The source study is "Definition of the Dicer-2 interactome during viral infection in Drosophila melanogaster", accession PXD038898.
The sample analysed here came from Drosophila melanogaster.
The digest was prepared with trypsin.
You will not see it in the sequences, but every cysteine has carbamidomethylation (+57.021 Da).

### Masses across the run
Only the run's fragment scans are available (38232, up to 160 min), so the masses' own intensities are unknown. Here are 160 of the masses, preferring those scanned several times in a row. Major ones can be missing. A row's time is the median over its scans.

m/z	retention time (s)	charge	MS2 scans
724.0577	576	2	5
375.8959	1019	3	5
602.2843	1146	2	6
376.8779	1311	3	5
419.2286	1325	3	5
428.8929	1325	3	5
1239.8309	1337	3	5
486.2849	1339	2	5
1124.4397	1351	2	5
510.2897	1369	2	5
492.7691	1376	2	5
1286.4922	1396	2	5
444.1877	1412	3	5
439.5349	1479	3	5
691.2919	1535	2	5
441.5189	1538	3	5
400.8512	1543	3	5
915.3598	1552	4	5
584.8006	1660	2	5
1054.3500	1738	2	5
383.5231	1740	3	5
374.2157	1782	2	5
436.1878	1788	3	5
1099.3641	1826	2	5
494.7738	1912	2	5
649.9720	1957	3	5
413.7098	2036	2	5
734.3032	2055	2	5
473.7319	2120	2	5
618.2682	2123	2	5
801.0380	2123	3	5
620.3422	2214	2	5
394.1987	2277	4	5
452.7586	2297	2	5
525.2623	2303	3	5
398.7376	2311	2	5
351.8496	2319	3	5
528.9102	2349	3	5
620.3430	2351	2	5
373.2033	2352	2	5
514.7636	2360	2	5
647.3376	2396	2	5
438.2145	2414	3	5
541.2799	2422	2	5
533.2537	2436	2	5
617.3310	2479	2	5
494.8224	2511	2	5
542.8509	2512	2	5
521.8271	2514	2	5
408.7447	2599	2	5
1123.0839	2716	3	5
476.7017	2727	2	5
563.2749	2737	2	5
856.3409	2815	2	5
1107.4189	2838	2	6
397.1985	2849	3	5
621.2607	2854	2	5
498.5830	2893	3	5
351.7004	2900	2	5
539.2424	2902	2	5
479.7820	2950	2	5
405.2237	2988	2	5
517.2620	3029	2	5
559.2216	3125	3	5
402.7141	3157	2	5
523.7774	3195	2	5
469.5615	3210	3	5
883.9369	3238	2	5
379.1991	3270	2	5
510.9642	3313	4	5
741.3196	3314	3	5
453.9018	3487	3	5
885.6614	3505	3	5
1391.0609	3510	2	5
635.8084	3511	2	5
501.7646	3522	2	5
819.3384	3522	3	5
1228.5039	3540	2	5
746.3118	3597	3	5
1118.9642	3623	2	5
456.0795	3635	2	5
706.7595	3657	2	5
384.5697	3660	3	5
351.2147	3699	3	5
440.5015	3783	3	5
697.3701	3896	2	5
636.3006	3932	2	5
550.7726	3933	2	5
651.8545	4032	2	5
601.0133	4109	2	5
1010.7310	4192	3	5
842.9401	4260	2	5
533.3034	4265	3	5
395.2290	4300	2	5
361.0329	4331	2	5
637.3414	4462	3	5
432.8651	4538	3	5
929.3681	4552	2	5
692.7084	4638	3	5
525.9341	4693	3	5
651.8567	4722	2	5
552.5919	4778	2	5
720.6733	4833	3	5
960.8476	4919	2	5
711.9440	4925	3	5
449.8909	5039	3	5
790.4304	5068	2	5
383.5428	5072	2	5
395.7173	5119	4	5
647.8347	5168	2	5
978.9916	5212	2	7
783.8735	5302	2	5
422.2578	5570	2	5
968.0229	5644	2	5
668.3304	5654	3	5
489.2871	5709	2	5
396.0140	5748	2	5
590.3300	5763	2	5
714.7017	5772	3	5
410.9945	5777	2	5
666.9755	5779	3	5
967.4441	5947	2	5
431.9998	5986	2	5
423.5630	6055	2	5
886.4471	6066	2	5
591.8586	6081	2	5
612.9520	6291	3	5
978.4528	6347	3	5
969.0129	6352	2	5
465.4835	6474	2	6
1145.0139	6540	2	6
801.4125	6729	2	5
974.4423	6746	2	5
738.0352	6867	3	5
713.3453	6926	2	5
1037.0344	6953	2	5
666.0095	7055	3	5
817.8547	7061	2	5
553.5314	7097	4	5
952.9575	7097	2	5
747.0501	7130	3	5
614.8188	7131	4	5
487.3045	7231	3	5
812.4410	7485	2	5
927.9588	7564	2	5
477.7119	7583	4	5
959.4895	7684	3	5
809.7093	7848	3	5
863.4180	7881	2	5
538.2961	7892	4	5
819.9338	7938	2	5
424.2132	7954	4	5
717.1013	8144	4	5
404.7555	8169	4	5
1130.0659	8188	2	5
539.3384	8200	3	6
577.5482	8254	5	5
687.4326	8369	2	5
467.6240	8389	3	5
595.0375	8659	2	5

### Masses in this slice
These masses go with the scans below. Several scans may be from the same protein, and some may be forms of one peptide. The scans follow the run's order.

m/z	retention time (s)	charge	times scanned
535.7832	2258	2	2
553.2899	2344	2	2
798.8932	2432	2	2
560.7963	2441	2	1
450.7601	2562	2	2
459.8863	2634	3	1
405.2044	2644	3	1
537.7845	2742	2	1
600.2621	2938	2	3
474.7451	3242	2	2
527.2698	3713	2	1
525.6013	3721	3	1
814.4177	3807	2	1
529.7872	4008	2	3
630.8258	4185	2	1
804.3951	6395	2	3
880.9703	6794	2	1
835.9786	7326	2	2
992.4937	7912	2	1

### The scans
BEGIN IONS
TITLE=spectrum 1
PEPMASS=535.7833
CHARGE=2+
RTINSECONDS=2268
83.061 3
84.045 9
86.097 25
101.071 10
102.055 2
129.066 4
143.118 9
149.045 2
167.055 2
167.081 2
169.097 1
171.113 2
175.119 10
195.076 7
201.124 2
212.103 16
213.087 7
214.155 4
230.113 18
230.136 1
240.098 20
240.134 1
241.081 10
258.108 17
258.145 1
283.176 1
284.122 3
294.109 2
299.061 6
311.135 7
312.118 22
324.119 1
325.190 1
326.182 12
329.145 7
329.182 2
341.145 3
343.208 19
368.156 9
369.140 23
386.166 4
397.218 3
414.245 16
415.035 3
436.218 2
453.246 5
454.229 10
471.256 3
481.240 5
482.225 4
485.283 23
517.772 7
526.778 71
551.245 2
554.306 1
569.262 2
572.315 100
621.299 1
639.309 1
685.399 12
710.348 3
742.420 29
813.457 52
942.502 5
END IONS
Peptide call: QEAGISAAPAR, 0.99
Matched peaks: 84.045: Imm-E-18; 86.097: Imm-L/I; 101.071: a1; 102.055: Imm-E; 129.066: internal AG; 143.118: internal GI-28; 169.097: internal AP; 171.113: internal GI; 175.119: y1; 201.124: internal IS; 230.113: a2; 240.098: b2-18; 240.134: internal AAP; 241.081: b2-17; 258.108: b2; 258.145: internal GIS; 311.135: b3-18; 312.118: b3-17; 326.182: y3-17; 329.145: b3; 329.182: internal AGIS; 343.208: y3; 368.156: b4-18; 369.140: b4-17; 386.166: b4; 397.218: y4-17; 414.245: y4; 481.240: b5-18; 482.225: b5-17; 485.283: y5; 526.778: prec-18(2+); 554.306: y6-18; 569.262: b6-17; 572.315: y6; 639.309: b7-18; 685.399: y7; 710.348: b8-18; 742.420: y8; 813.457: y9; 942.502: y10

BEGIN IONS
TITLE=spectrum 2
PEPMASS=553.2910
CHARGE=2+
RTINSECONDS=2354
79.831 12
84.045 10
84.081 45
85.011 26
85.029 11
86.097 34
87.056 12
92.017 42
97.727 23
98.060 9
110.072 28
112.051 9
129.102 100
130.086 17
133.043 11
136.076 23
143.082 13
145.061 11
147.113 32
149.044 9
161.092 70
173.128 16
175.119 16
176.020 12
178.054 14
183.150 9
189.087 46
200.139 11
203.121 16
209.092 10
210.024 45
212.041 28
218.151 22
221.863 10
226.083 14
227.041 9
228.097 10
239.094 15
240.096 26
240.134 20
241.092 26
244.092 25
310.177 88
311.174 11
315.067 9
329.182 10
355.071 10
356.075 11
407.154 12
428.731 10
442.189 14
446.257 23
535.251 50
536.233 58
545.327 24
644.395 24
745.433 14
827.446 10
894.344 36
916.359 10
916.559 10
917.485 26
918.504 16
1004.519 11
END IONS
Peptide call: TSGDTVVVEAK, 0.99
Matched peaks: 84.045: Imm-E-18; 84.081: Imm-K-17; 129.102: y1-18; 130.086: y1-17; 147.113: y1; 161.092: a2; 189.087: b2; 200.139: y2-18; 218.151: y2; 228.097: b3-18; 329.182: y3-18; 446.257: y4; 545.327: y5; 644.395: y6; 745.433: y7; 917.485: y9; 1004.519: y10

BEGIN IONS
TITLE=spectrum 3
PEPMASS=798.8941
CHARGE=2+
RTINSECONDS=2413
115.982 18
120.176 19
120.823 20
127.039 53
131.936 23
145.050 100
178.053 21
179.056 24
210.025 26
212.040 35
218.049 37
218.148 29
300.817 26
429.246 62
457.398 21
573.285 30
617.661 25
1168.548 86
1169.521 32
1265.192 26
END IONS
Peptide call: MPGSRPSSAPAEPNAK, 0.60
Matched peaks: 218.148: y2; 429.246: y4; 1168.548: b12

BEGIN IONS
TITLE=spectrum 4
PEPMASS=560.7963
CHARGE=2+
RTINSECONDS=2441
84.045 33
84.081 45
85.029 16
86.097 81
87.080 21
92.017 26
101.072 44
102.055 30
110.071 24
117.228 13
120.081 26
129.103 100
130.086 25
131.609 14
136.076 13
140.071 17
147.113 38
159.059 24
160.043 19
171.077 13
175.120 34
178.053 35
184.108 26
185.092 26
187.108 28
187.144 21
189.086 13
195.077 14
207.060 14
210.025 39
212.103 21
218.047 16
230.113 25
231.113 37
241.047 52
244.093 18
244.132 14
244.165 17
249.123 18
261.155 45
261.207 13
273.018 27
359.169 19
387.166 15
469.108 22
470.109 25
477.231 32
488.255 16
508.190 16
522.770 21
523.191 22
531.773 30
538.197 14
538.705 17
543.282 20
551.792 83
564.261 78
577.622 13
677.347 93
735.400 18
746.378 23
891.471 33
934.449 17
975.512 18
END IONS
Peptide call: QTTILSSENK, 0.99
Matched peaks: 84.045: Imm-E-18; 84.081: Imm-K-17; 86.097: Imm-L/I; 101.072: a1; 102.055: Imm-E; 129.103: y1-18; 130.086: y1-17; 147.113: y1; 212.103: b2-18; 230.113: b2; 244.132: y2-17; 261.155: y2; 477.231: y4; 488.255: y9-17(2+); 551.792: prec-18(2+); 564.261: y5; 677.347: y6; 891.471: y8

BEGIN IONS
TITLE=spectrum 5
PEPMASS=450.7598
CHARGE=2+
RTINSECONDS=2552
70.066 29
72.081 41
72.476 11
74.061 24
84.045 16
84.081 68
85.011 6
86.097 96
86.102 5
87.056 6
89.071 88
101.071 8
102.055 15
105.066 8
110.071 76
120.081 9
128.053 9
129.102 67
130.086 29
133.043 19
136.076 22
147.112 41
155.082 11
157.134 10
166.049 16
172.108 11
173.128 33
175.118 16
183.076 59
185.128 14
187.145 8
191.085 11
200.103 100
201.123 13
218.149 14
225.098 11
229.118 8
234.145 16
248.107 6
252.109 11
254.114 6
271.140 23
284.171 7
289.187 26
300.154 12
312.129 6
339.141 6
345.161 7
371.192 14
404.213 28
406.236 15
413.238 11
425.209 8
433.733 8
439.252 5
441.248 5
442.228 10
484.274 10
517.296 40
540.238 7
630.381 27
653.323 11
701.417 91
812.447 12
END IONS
Peptide call: AQAIIDAAK, 0.99
Matched peaks: 84.045: Imm-Q-17; 84.081: Imm-K-17; 86.097: Imm-L/I; 101.071: Imm-Q; 129.102: y1-18; 130.086: y1-17; 147.112: y1; 157.134: internal AI-28; 172.108: a2; 183.076: b2-17; 185.128: internal AI; 200.103: b2; 201.123: y2-17; 218.149: y2; 229.118: internal ID; 254.114: b3-17; 271.140: b3; 289.187: y3; 300.154: internal IDA; 371.192: internal IDAA; 404.213: y4; 406.236: y8-18(2+); 413.238: internal AIID; 517.296: y5; 630.381: y6; 701.417: y7; 812.447: y8-17

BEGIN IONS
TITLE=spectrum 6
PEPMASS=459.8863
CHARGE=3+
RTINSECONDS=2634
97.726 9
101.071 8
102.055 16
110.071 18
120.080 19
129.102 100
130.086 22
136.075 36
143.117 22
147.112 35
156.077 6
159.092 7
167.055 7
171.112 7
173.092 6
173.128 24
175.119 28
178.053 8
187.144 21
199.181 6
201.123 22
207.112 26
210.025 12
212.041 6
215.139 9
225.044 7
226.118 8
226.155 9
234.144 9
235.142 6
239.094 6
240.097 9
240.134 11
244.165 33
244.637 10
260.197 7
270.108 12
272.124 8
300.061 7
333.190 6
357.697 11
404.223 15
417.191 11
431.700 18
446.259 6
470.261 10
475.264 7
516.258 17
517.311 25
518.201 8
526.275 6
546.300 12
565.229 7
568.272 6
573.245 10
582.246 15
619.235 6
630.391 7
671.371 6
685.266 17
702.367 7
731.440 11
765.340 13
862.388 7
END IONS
Peptide call: KQCVPGDEGYPK, 0.90
Matched peaks: 101.071: Imm-Q; 102.055: Imm-E; 120.080: b2-18(2+); 129.102: y1-18; 130.086: y1-17; 136.075: Imm-Y; 147.112: y1; 226.155: y2-18; 240.134: b2-17; 244.165: y2; 270.108: internal PGD; 417.191: b3; 431.700: y8(2+); 516.258: b4; 619.235: internal PGDEGY; 765.340: y7; 862.388: y8

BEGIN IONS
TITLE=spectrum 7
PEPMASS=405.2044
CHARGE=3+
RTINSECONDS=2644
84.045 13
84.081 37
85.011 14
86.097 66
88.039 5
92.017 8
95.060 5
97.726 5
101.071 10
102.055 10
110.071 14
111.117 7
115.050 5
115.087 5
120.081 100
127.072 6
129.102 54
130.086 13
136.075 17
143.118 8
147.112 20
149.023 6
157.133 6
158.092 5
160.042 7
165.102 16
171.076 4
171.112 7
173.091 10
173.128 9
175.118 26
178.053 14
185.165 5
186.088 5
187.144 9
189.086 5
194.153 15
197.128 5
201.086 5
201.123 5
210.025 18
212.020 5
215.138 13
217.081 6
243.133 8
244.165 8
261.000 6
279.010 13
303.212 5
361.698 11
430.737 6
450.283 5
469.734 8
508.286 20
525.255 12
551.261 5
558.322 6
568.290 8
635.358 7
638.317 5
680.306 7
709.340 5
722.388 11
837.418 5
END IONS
Peptide call: FQTDSGQFRK, 0.99
Matched peaks: 84.045: Imm-Q-17; 84.081: Imm-K-17; 88.039: Imm-D; 101.071: Imm-Q; 120.081: Imm-F; 129.102: y1-18; 130.086: y1-17; 147.112: y1; 303.212: y2; 361.698: y6(2+); 450.283: y3; 469.734: y8(2+); 525.255: y9-17(2+); 635.358: y5; 722.388: y6; 837.418: y7

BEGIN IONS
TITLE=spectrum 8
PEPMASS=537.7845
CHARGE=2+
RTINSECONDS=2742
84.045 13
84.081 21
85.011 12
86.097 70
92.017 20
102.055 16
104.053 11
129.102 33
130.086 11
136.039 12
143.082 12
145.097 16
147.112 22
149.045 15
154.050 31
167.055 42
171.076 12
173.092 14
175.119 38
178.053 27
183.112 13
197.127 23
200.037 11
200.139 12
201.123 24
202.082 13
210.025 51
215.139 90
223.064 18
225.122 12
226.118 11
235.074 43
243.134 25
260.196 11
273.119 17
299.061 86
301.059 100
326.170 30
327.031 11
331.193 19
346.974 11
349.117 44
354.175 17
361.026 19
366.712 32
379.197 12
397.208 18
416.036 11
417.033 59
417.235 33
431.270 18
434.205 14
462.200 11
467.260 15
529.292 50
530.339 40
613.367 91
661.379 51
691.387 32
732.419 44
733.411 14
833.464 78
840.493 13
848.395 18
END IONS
Peptide call: SM(ox)NIPQQIK, 0.99
Matched peaks: 84.045: Imm-Q-17; 84.081: Imm-K-17; 86.097: Imm-L/I; 104.053: Imm-M; 129.102: y1-18; 130.086: y1-17; 147.112: y1; 171.076: b2-64; 235.074: b2; 260.196: y2; 349.117: b3; 434.205: a4; 462.200: b4; 613.367: y5; 840.493: y7

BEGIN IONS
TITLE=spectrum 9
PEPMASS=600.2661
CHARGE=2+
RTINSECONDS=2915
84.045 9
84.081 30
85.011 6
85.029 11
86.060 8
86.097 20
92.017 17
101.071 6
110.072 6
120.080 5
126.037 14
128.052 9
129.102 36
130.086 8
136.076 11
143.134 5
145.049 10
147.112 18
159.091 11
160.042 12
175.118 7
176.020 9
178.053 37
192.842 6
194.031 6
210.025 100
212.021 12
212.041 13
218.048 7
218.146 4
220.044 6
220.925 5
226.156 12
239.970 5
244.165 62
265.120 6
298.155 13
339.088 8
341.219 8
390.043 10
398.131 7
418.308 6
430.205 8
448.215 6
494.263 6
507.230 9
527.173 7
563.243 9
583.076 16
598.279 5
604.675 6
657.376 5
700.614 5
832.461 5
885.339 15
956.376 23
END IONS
Peptide call: NFTDEEGYPK, 0.30
Matched peaks: 84.045: Imm-E-18; 84.081: Imm-K-17; 120.080: Imm-F; 129.102: y1-18; 130.086: y1-17; 136.076: Imm-Y; 147.112: y1; 226.156: y2-18; 244.165: y2; 956.376: b8

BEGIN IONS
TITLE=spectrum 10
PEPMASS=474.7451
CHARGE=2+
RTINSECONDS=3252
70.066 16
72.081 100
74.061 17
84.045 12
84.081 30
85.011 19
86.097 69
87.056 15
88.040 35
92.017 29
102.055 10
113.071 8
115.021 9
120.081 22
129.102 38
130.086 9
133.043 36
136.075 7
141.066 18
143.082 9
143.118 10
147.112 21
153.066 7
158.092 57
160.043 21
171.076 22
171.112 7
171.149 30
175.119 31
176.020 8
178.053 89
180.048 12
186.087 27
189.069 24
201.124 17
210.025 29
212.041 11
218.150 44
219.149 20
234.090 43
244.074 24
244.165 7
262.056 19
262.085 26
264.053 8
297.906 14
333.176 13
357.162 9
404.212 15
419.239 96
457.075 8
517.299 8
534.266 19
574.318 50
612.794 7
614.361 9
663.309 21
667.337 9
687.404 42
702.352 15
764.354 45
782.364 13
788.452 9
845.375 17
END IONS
Peptide call: CTLGIADAK, 0.99
Matched peaks: 74.061: Imm-T; 84.081: Imm-K-17; 86.097: Imm-L/I; 88.040: Imm-D; 129.102: y1-18; 130.086: y1-17; 133.043: a1; 147.112: y1; 201.124: y2-17; 218.150: y2; 234.090: a2; 244.074: b2-18; 262.085: b2; 333.176: y3; 357.162: b3-18; 404.212: y4; 517.299: y5; 574.318: y6; 687.404: y7; 788.452: y8
Probably mixed in: NATEDPFR (2+), giving 175.119: y1; 186.087: b2; 419.239: y3; 534.266: y4; 663.309: y5; 764.354: y6

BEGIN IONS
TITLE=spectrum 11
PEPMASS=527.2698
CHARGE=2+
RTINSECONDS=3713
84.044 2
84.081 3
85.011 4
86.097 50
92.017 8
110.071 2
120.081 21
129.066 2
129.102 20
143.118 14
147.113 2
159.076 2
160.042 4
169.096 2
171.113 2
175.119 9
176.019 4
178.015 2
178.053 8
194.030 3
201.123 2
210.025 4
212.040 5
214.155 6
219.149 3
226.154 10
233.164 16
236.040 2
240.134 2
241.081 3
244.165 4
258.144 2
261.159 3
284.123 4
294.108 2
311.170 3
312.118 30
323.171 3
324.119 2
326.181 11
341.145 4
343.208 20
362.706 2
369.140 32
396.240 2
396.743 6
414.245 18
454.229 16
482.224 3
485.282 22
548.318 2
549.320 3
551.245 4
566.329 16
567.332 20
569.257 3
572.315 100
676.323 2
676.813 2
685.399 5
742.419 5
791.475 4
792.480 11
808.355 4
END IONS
Relative to scan 1, the neutral mass is about 17.03 Da lighter. The peaks in common include that scan's y1, y3, y4, y5, y6, y7 and y8. Moved by the same mass: scan 1's b2 to 241.081, b3 to 312.118, b4 to 369.140.
Peptide call: (pyro)-QEAGISAAPAR, 0.99
Matched peaks: 84.044: a1; 86.097: Imm-L/I; 129.066: internal AG; 143.118: internal GI-28; 159.076: internal SA; 169.096: internal AP; 171.113: internal GI; 175.119: y1; 201.123: internal IS; 240.134: internal AAP; 241.081: b2; 258.144: internal GIS; 284.123: a3; 294.108: b3-18; 311.170: internal AAPA; 312.118: b3; 326.181: y3-17; 341.145: a4; 343.208: y3; 362.706: y8-18(2+); 369.140: b4; 414.245: y4; 454.229: a5; 482.224: b5; 485.282: y5; 551.245: b6-18; 569.257: b6; 572.315: y6; 685.399: y7; 742.419: y8

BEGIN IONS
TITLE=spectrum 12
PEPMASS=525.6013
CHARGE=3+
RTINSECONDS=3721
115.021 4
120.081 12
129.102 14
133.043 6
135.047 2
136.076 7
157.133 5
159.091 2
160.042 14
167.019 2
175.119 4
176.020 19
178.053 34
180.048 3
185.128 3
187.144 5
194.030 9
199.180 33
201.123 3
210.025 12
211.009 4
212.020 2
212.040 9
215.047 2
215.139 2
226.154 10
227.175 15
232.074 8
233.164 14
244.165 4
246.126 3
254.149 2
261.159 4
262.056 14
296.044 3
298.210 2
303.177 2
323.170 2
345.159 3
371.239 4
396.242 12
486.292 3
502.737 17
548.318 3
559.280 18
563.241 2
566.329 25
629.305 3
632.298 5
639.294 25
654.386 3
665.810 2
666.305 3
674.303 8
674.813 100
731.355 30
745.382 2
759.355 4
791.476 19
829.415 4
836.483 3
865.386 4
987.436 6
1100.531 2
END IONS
Peptide call: ILACISSRPGQCGR, 0.99
Matched peaks: 133.043: Imm-C(cam); 157.133: internal LA-28; 175.119: y1; 185.128: internal LA; 199.180: a2; 201.123: internal IS; 227.175: b2; 232.074: internal AC; 298.210: b3; 345.159: internal LAC; 502.737: y9(2+); 559.280: y10(2+); 639.294: y11(2+); 665.810: y12-18(2+); 666.305: y12-17(2+); 674.303: y6; 674.813: y12(2+); 731.355: y13(2+); 987.436: y9-17; 1100.531: y10-17

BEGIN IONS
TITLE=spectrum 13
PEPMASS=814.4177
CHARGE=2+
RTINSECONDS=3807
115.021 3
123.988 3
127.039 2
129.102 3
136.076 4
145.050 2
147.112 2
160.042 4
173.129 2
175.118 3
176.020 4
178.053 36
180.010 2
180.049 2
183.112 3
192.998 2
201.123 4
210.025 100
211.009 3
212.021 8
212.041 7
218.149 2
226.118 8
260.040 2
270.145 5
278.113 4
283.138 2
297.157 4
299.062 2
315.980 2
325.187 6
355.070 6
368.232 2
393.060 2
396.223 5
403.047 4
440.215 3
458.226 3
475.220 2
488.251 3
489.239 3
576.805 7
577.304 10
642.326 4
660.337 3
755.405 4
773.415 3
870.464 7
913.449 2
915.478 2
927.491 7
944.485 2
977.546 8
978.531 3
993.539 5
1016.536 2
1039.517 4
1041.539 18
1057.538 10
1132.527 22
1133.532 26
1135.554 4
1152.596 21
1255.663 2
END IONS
Peptide call: VTSSTPQGPPETTLGR, 0.90
Matched peaks: 173.129: a2; 175.118: y1; 183.112: b2-18; 201.123: b2; 270.145: b3-18; 458.226: b5-18; 576.805: y11(2+); 755.405: y7-18; 773.415: y7; 870.464: y8; 927.491: y9; 1135.554: y11-17; 1152.596: y11

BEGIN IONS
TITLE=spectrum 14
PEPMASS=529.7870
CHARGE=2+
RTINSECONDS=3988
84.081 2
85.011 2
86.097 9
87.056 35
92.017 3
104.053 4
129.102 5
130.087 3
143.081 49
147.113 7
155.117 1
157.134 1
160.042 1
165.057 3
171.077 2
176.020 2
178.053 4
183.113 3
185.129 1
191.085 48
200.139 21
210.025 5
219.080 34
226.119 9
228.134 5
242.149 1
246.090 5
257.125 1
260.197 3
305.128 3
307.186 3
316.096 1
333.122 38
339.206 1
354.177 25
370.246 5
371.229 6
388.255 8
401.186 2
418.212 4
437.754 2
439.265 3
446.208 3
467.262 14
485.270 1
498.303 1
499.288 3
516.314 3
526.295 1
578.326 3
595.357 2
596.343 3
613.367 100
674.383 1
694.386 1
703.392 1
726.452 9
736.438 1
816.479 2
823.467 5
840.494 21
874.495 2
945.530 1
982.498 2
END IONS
Compared with scan 8, this peptide measures about 15.99 Da lighter. Recurring here: scan 8's y1, y2, y5 and y7. Moved by the same mass: that scan's b2 to 219.080, b3 to 333.122, b4 to 446.208.
Peptide call: SMNIPQQIK, 0.99
Matched peaks: 84.081: Imm-K-17; 86.097: Imm-L/I; 87.056: Imm-N; 104.053: Imm-M; 129.102: y1-18; 130.087: y1-17; 147.113: y1; 191.085: a2; 200.139: internal NI-28; 219.080: b2; 226.119: internal PQ; 228.134: internal NI; 242.149: internal QI; 246.090: internal MN; 257.125: internal QQ; 260.197: y2; 305.128: a3; 307.186: y5(2+); 316.096: b3-17; 333.122: b3; 354.177: internal PQQ; 370.246: y3-18; 371.229: y3-17; 388.255: y3; 418.212: a4; 446.208: b4; 467.262: internal IPQQ; 498.303: y4-18; 499.288: y4-17; 516.314: y4; 596.343: y5-17; 613.367: y5; 726.452: y6; 823.467: y7-17; 840.494: y7

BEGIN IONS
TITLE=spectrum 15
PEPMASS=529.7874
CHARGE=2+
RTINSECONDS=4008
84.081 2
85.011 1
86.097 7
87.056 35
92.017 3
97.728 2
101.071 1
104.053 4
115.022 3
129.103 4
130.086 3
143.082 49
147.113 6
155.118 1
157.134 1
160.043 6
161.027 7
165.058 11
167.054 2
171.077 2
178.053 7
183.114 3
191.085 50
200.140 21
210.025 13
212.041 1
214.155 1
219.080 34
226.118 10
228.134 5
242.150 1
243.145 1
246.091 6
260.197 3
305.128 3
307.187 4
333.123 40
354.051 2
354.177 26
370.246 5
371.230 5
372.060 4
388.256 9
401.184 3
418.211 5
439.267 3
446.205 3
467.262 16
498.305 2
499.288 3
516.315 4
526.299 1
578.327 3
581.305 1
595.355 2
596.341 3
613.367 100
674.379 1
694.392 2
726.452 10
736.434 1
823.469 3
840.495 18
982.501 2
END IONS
Same precursor as scan 14 and at about the same time. Shared peaks include scan 14's y1, y2, y3, y4, y5, y5(2+), y6 and y7.
Peptide call: SMNIPQQIK, 0.99
Matched peaks: 84.081: Imm-K-17; 86.097: Imm-L/I; 87.056: Imm-N; 101.071: Imm-Q; 104.053: Imm-M; 129.103: y1-18; 130.086: y1-17; 147.113: y1; 191.085: a2; 200.140: internal NI-28; 214.155: internal QI-28; 219.080: b2; 226.118: internal PQ; 228.134: internal NI; 242.150: internal QI; 246.091: internal MN; 260.197: y2; 305.128: a3; 307.187: y5(2+); 333.123: b3; 354.177: internal PQQ; 370.246: y3-18; 371.230: y3-17; 388.256: y3; 418.211: a4; 446.205: b4; 467.262: internal IPQQ; 498.305: y4-18; 499.288: y4-17; 516.315: y4; 596.341: y5-17; 613.367: y5; 726.452: y6; 823.469: y7-17; 840.495: y7

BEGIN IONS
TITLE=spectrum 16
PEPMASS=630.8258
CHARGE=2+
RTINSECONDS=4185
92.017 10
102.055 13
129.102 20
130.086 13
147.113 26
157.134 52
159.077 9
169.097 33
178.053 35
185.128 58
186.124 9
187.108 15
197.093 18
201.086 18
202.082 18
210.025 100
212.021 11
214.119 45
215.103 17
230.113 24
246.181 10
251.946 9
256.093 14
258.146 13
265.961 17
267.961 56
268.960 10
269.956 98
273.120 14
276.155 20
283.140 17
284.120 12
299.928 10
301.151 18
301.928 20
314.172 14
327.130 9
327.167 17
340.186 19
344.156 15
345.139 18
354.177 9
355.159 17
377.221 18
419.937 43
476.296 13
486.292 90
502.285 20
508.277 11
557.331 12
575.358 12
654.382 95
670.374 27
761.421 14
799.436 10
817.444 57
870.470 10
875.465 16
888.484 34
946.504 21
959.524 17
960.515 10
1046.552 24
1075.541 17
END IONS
Peptide call: none found

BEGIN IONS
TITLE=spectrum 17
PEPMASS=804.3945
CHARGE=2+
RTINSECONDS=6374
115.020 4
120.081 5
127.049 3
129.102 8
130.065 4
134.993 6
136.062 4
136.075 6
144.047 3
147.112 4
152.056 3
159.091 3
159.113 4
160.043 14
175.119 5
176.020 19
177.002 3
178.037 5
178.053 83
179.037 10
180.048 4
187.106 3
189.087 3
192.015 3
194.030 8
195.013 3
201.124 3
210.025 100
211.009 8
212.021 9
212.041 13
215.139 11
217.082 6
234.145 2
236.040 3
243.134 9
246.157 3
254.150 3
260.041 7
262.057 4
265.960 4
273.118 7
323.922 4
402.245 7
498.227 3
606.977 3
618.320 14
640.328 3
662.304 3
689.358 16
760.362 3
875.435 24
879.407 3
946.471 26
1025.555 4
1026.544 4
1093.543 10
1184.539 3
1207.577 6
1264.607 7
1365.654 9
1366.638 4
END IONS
Peptide call: LETGNFAWASEGVAR, 0.99
Matched peaks: 120.081: Imm-F; 159.091: Imm-W; 175.119: y1; 215.139: a2; 243.134: b2; 246.157: y2; 273.118: internal TGN; 402.245: y4; 618.320: y6; 689.358: y7; 875.435: y8; 946.471: y9; 1093.543: y10; 1207.577: y11; 1264.607: y12; 1365.654: y13

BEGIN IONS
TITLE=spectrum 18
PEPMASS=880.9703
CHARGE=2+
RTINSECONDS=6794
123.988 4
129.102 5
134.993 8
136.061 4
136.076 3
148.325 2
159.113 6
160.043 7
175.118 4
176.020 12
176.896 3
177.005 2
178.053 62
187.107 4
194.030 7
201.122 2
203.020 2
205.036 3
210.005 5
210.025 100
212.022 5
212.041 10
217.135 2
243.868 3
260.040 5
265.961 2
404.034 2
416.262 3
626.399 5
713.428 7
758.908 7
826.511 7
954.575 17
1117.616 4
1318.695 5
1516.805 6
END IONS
Peptide call: LMPTSNYGAISPILQR, 0.99
Matched peaks: 136.076: Imm-Y; 175.118: y1; 217.135: a2; 416.262: y3; 626.399: y5; 713.428: y6; 758.908: y14(2+); 826.511: y7; 954.575: y9; 1117.616: y10; 1318.695: y12; 1516.805: y14

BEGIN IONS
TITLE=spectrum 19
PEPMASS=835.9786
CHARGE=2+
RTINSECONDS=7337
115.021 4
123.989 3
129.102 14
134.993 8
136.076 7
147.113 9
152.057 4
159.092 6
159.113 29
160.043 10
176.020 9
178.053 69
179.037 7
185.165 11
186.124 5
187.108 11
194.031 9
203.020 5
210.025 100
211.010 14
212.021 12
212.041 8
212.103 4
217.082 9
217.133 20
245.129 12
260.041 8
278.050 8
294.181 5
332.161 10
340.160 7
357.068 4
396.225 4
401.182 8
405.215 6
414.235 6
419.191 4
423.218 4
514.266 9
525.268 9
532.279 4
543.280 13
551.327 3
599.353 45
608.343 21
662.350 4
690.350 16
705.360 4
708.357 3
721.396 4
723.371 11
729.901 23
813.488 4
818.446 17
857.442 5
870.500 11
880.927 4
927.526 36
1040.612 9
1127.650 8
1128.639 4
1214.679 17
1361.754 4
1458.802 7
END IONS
Peptide call: IVPFSSLGGTIPNQIK, 0.99
Matched peaks: 129.102: y1-18; 147.113: y1; 185.165: a2; 332.161: internal PFS; 340.160: internal PNQ; 419.191: internal PFSS; 532.279: internal PFSSL; 599.353: y5; 721.396: y14-17(2+); 729.901: y14(2+); 813.488: y7; 870.500: y8; 927.526: y9; 1040.612: y10; 1127.650: y11; 1214.679: y12; 1361.754: y13; 1458.802: y14

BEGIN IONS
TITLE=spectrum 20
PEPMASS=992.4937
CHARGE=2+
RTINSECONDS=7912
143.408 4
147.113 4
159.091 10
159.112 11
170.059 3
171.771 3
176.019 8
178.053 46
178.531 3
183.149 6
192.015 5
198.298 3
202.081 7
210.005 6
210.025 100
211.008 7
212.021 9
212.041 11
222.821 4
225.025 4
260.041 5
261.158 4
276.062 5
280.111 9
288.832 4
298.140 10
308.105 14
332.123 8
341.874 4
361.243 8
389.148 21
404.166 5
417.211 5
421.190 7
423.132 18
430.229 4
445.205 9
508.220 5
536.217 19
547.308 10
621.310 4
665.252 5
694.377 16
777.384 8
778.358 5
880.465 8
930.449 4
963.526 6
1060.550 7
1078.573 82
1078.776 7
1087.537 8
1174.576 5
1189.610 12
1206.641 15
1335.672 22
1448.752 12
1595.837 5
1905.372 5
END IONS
Peptide call: IDCFLEQPTSVFGETLK, 0.99
Matched peaks: 147.113: y1; 361.243: y3; 389.148: b3; 421.190: internal CFL; 423.132: internal DCF; 508.220: a4; 536.217: b4; 547.308: y5; 694.377: y6; 880.465: y8; 963.526: y9-18; 1060.550: y10-18; 1078.573: y10; 1189.610: y11-17; 1206.641: y11; 1335.672: y12; 1448.752: y13; 1595.837: y14

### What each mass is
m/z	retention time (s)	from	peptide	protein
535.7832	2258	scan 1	QEAGISAAPAR	Adaptor protein complex AP-3 small chain sigma3 (Q9W1E8)
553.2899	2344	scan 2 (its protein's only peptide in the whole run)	TSGDTVVVEAK	CG7409 (Q9VSA9) (rests on one peptide)
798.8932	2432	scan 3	MPGSRPSSAPAEPNAK (uncertain)	SNF4Agamma, if the peptide is right
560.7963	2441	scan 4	QTTILSSENK	Taf3
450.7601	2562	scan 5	AQAIIDAAK	Nop56
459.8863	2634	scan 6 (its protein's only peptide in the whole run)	KQCVPGDEGYPK	ND-B17 (rests on one peptide)
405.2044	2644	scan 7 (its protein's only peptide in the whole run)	FQTDSGQFRK	GH27759p (Q9VZJ2) (rests on one peptide)
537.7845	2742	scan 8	SM(ox)NIPQQIK	Adaptor protein complex AP-3 small chain sigma3 (Q9W1E8)
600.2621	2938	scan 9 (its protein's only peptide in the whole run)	NFTDEEGYPK (only a guess)	FI19482p1 (H8F4Q3), if the peptide is right (rests on one peptide)
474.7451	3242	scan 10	CTLGIADAK	Nop56
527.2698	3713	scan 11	(pyro)-QEAGISAAPAR	Adaptor protein complex AP-3 small chain sigma3 (Q9W1E8)
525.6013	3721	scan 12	ILACISSRPGQCGR	RpS8
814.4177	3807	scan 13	VTSSTPQGPPETTLGR	SNF4Agamma
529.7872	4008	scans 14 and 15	SMNIPQQIK	Adaptor protein complex AP-3 small chain sigma3 (Q9W1E8)
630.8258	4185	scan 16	unknown	-
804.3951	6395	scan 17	LETGNFAWASEGVAR	RpS8
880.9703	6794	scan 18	LMPTSNYGAISPILQR	SNF4Agamma
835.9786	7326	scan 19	IVPFSSLGGTIPNQIK	Taf3
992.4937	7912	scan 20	IDCFLEQPTSVFGETLK	Nop56

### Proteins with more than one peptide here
- Scans 1, 8, 11, 14 and 15: 2 peptides of Adaptor protein complex AP-3 small chain sigma3 (or, Q9W1E8). These scans cover residues 150-160 and 167-175 of its 191 residues.
- Scans 4 and 19: 2 peptides of Bip2 protein (Taf3, Q9XZU7). These scans cover residues 998-1013 and 1181-1190 of its 1408 residues.
- Scans 5, 10 and 20: 3 peptides of Nucleolar protein 56 (Nop56, Q95WY3). These scans cover residues 92-100, 242-250 and 383-399 of its 496 residues.
- Scans 12 and 17: 2 peptides of Small ribosomal subunit protein eS8 (RpS8, Q8MLY8). These scans cover residues 60-74 and 173-186 of its 208 residues.
- Scans 13 and 18: 2 peptides of FI14001p1 (SNF4Agamma, Q7JQX9). These scans cover residues 27-42 and 45-60 of its 947 residues. Scan 3 may belong here too.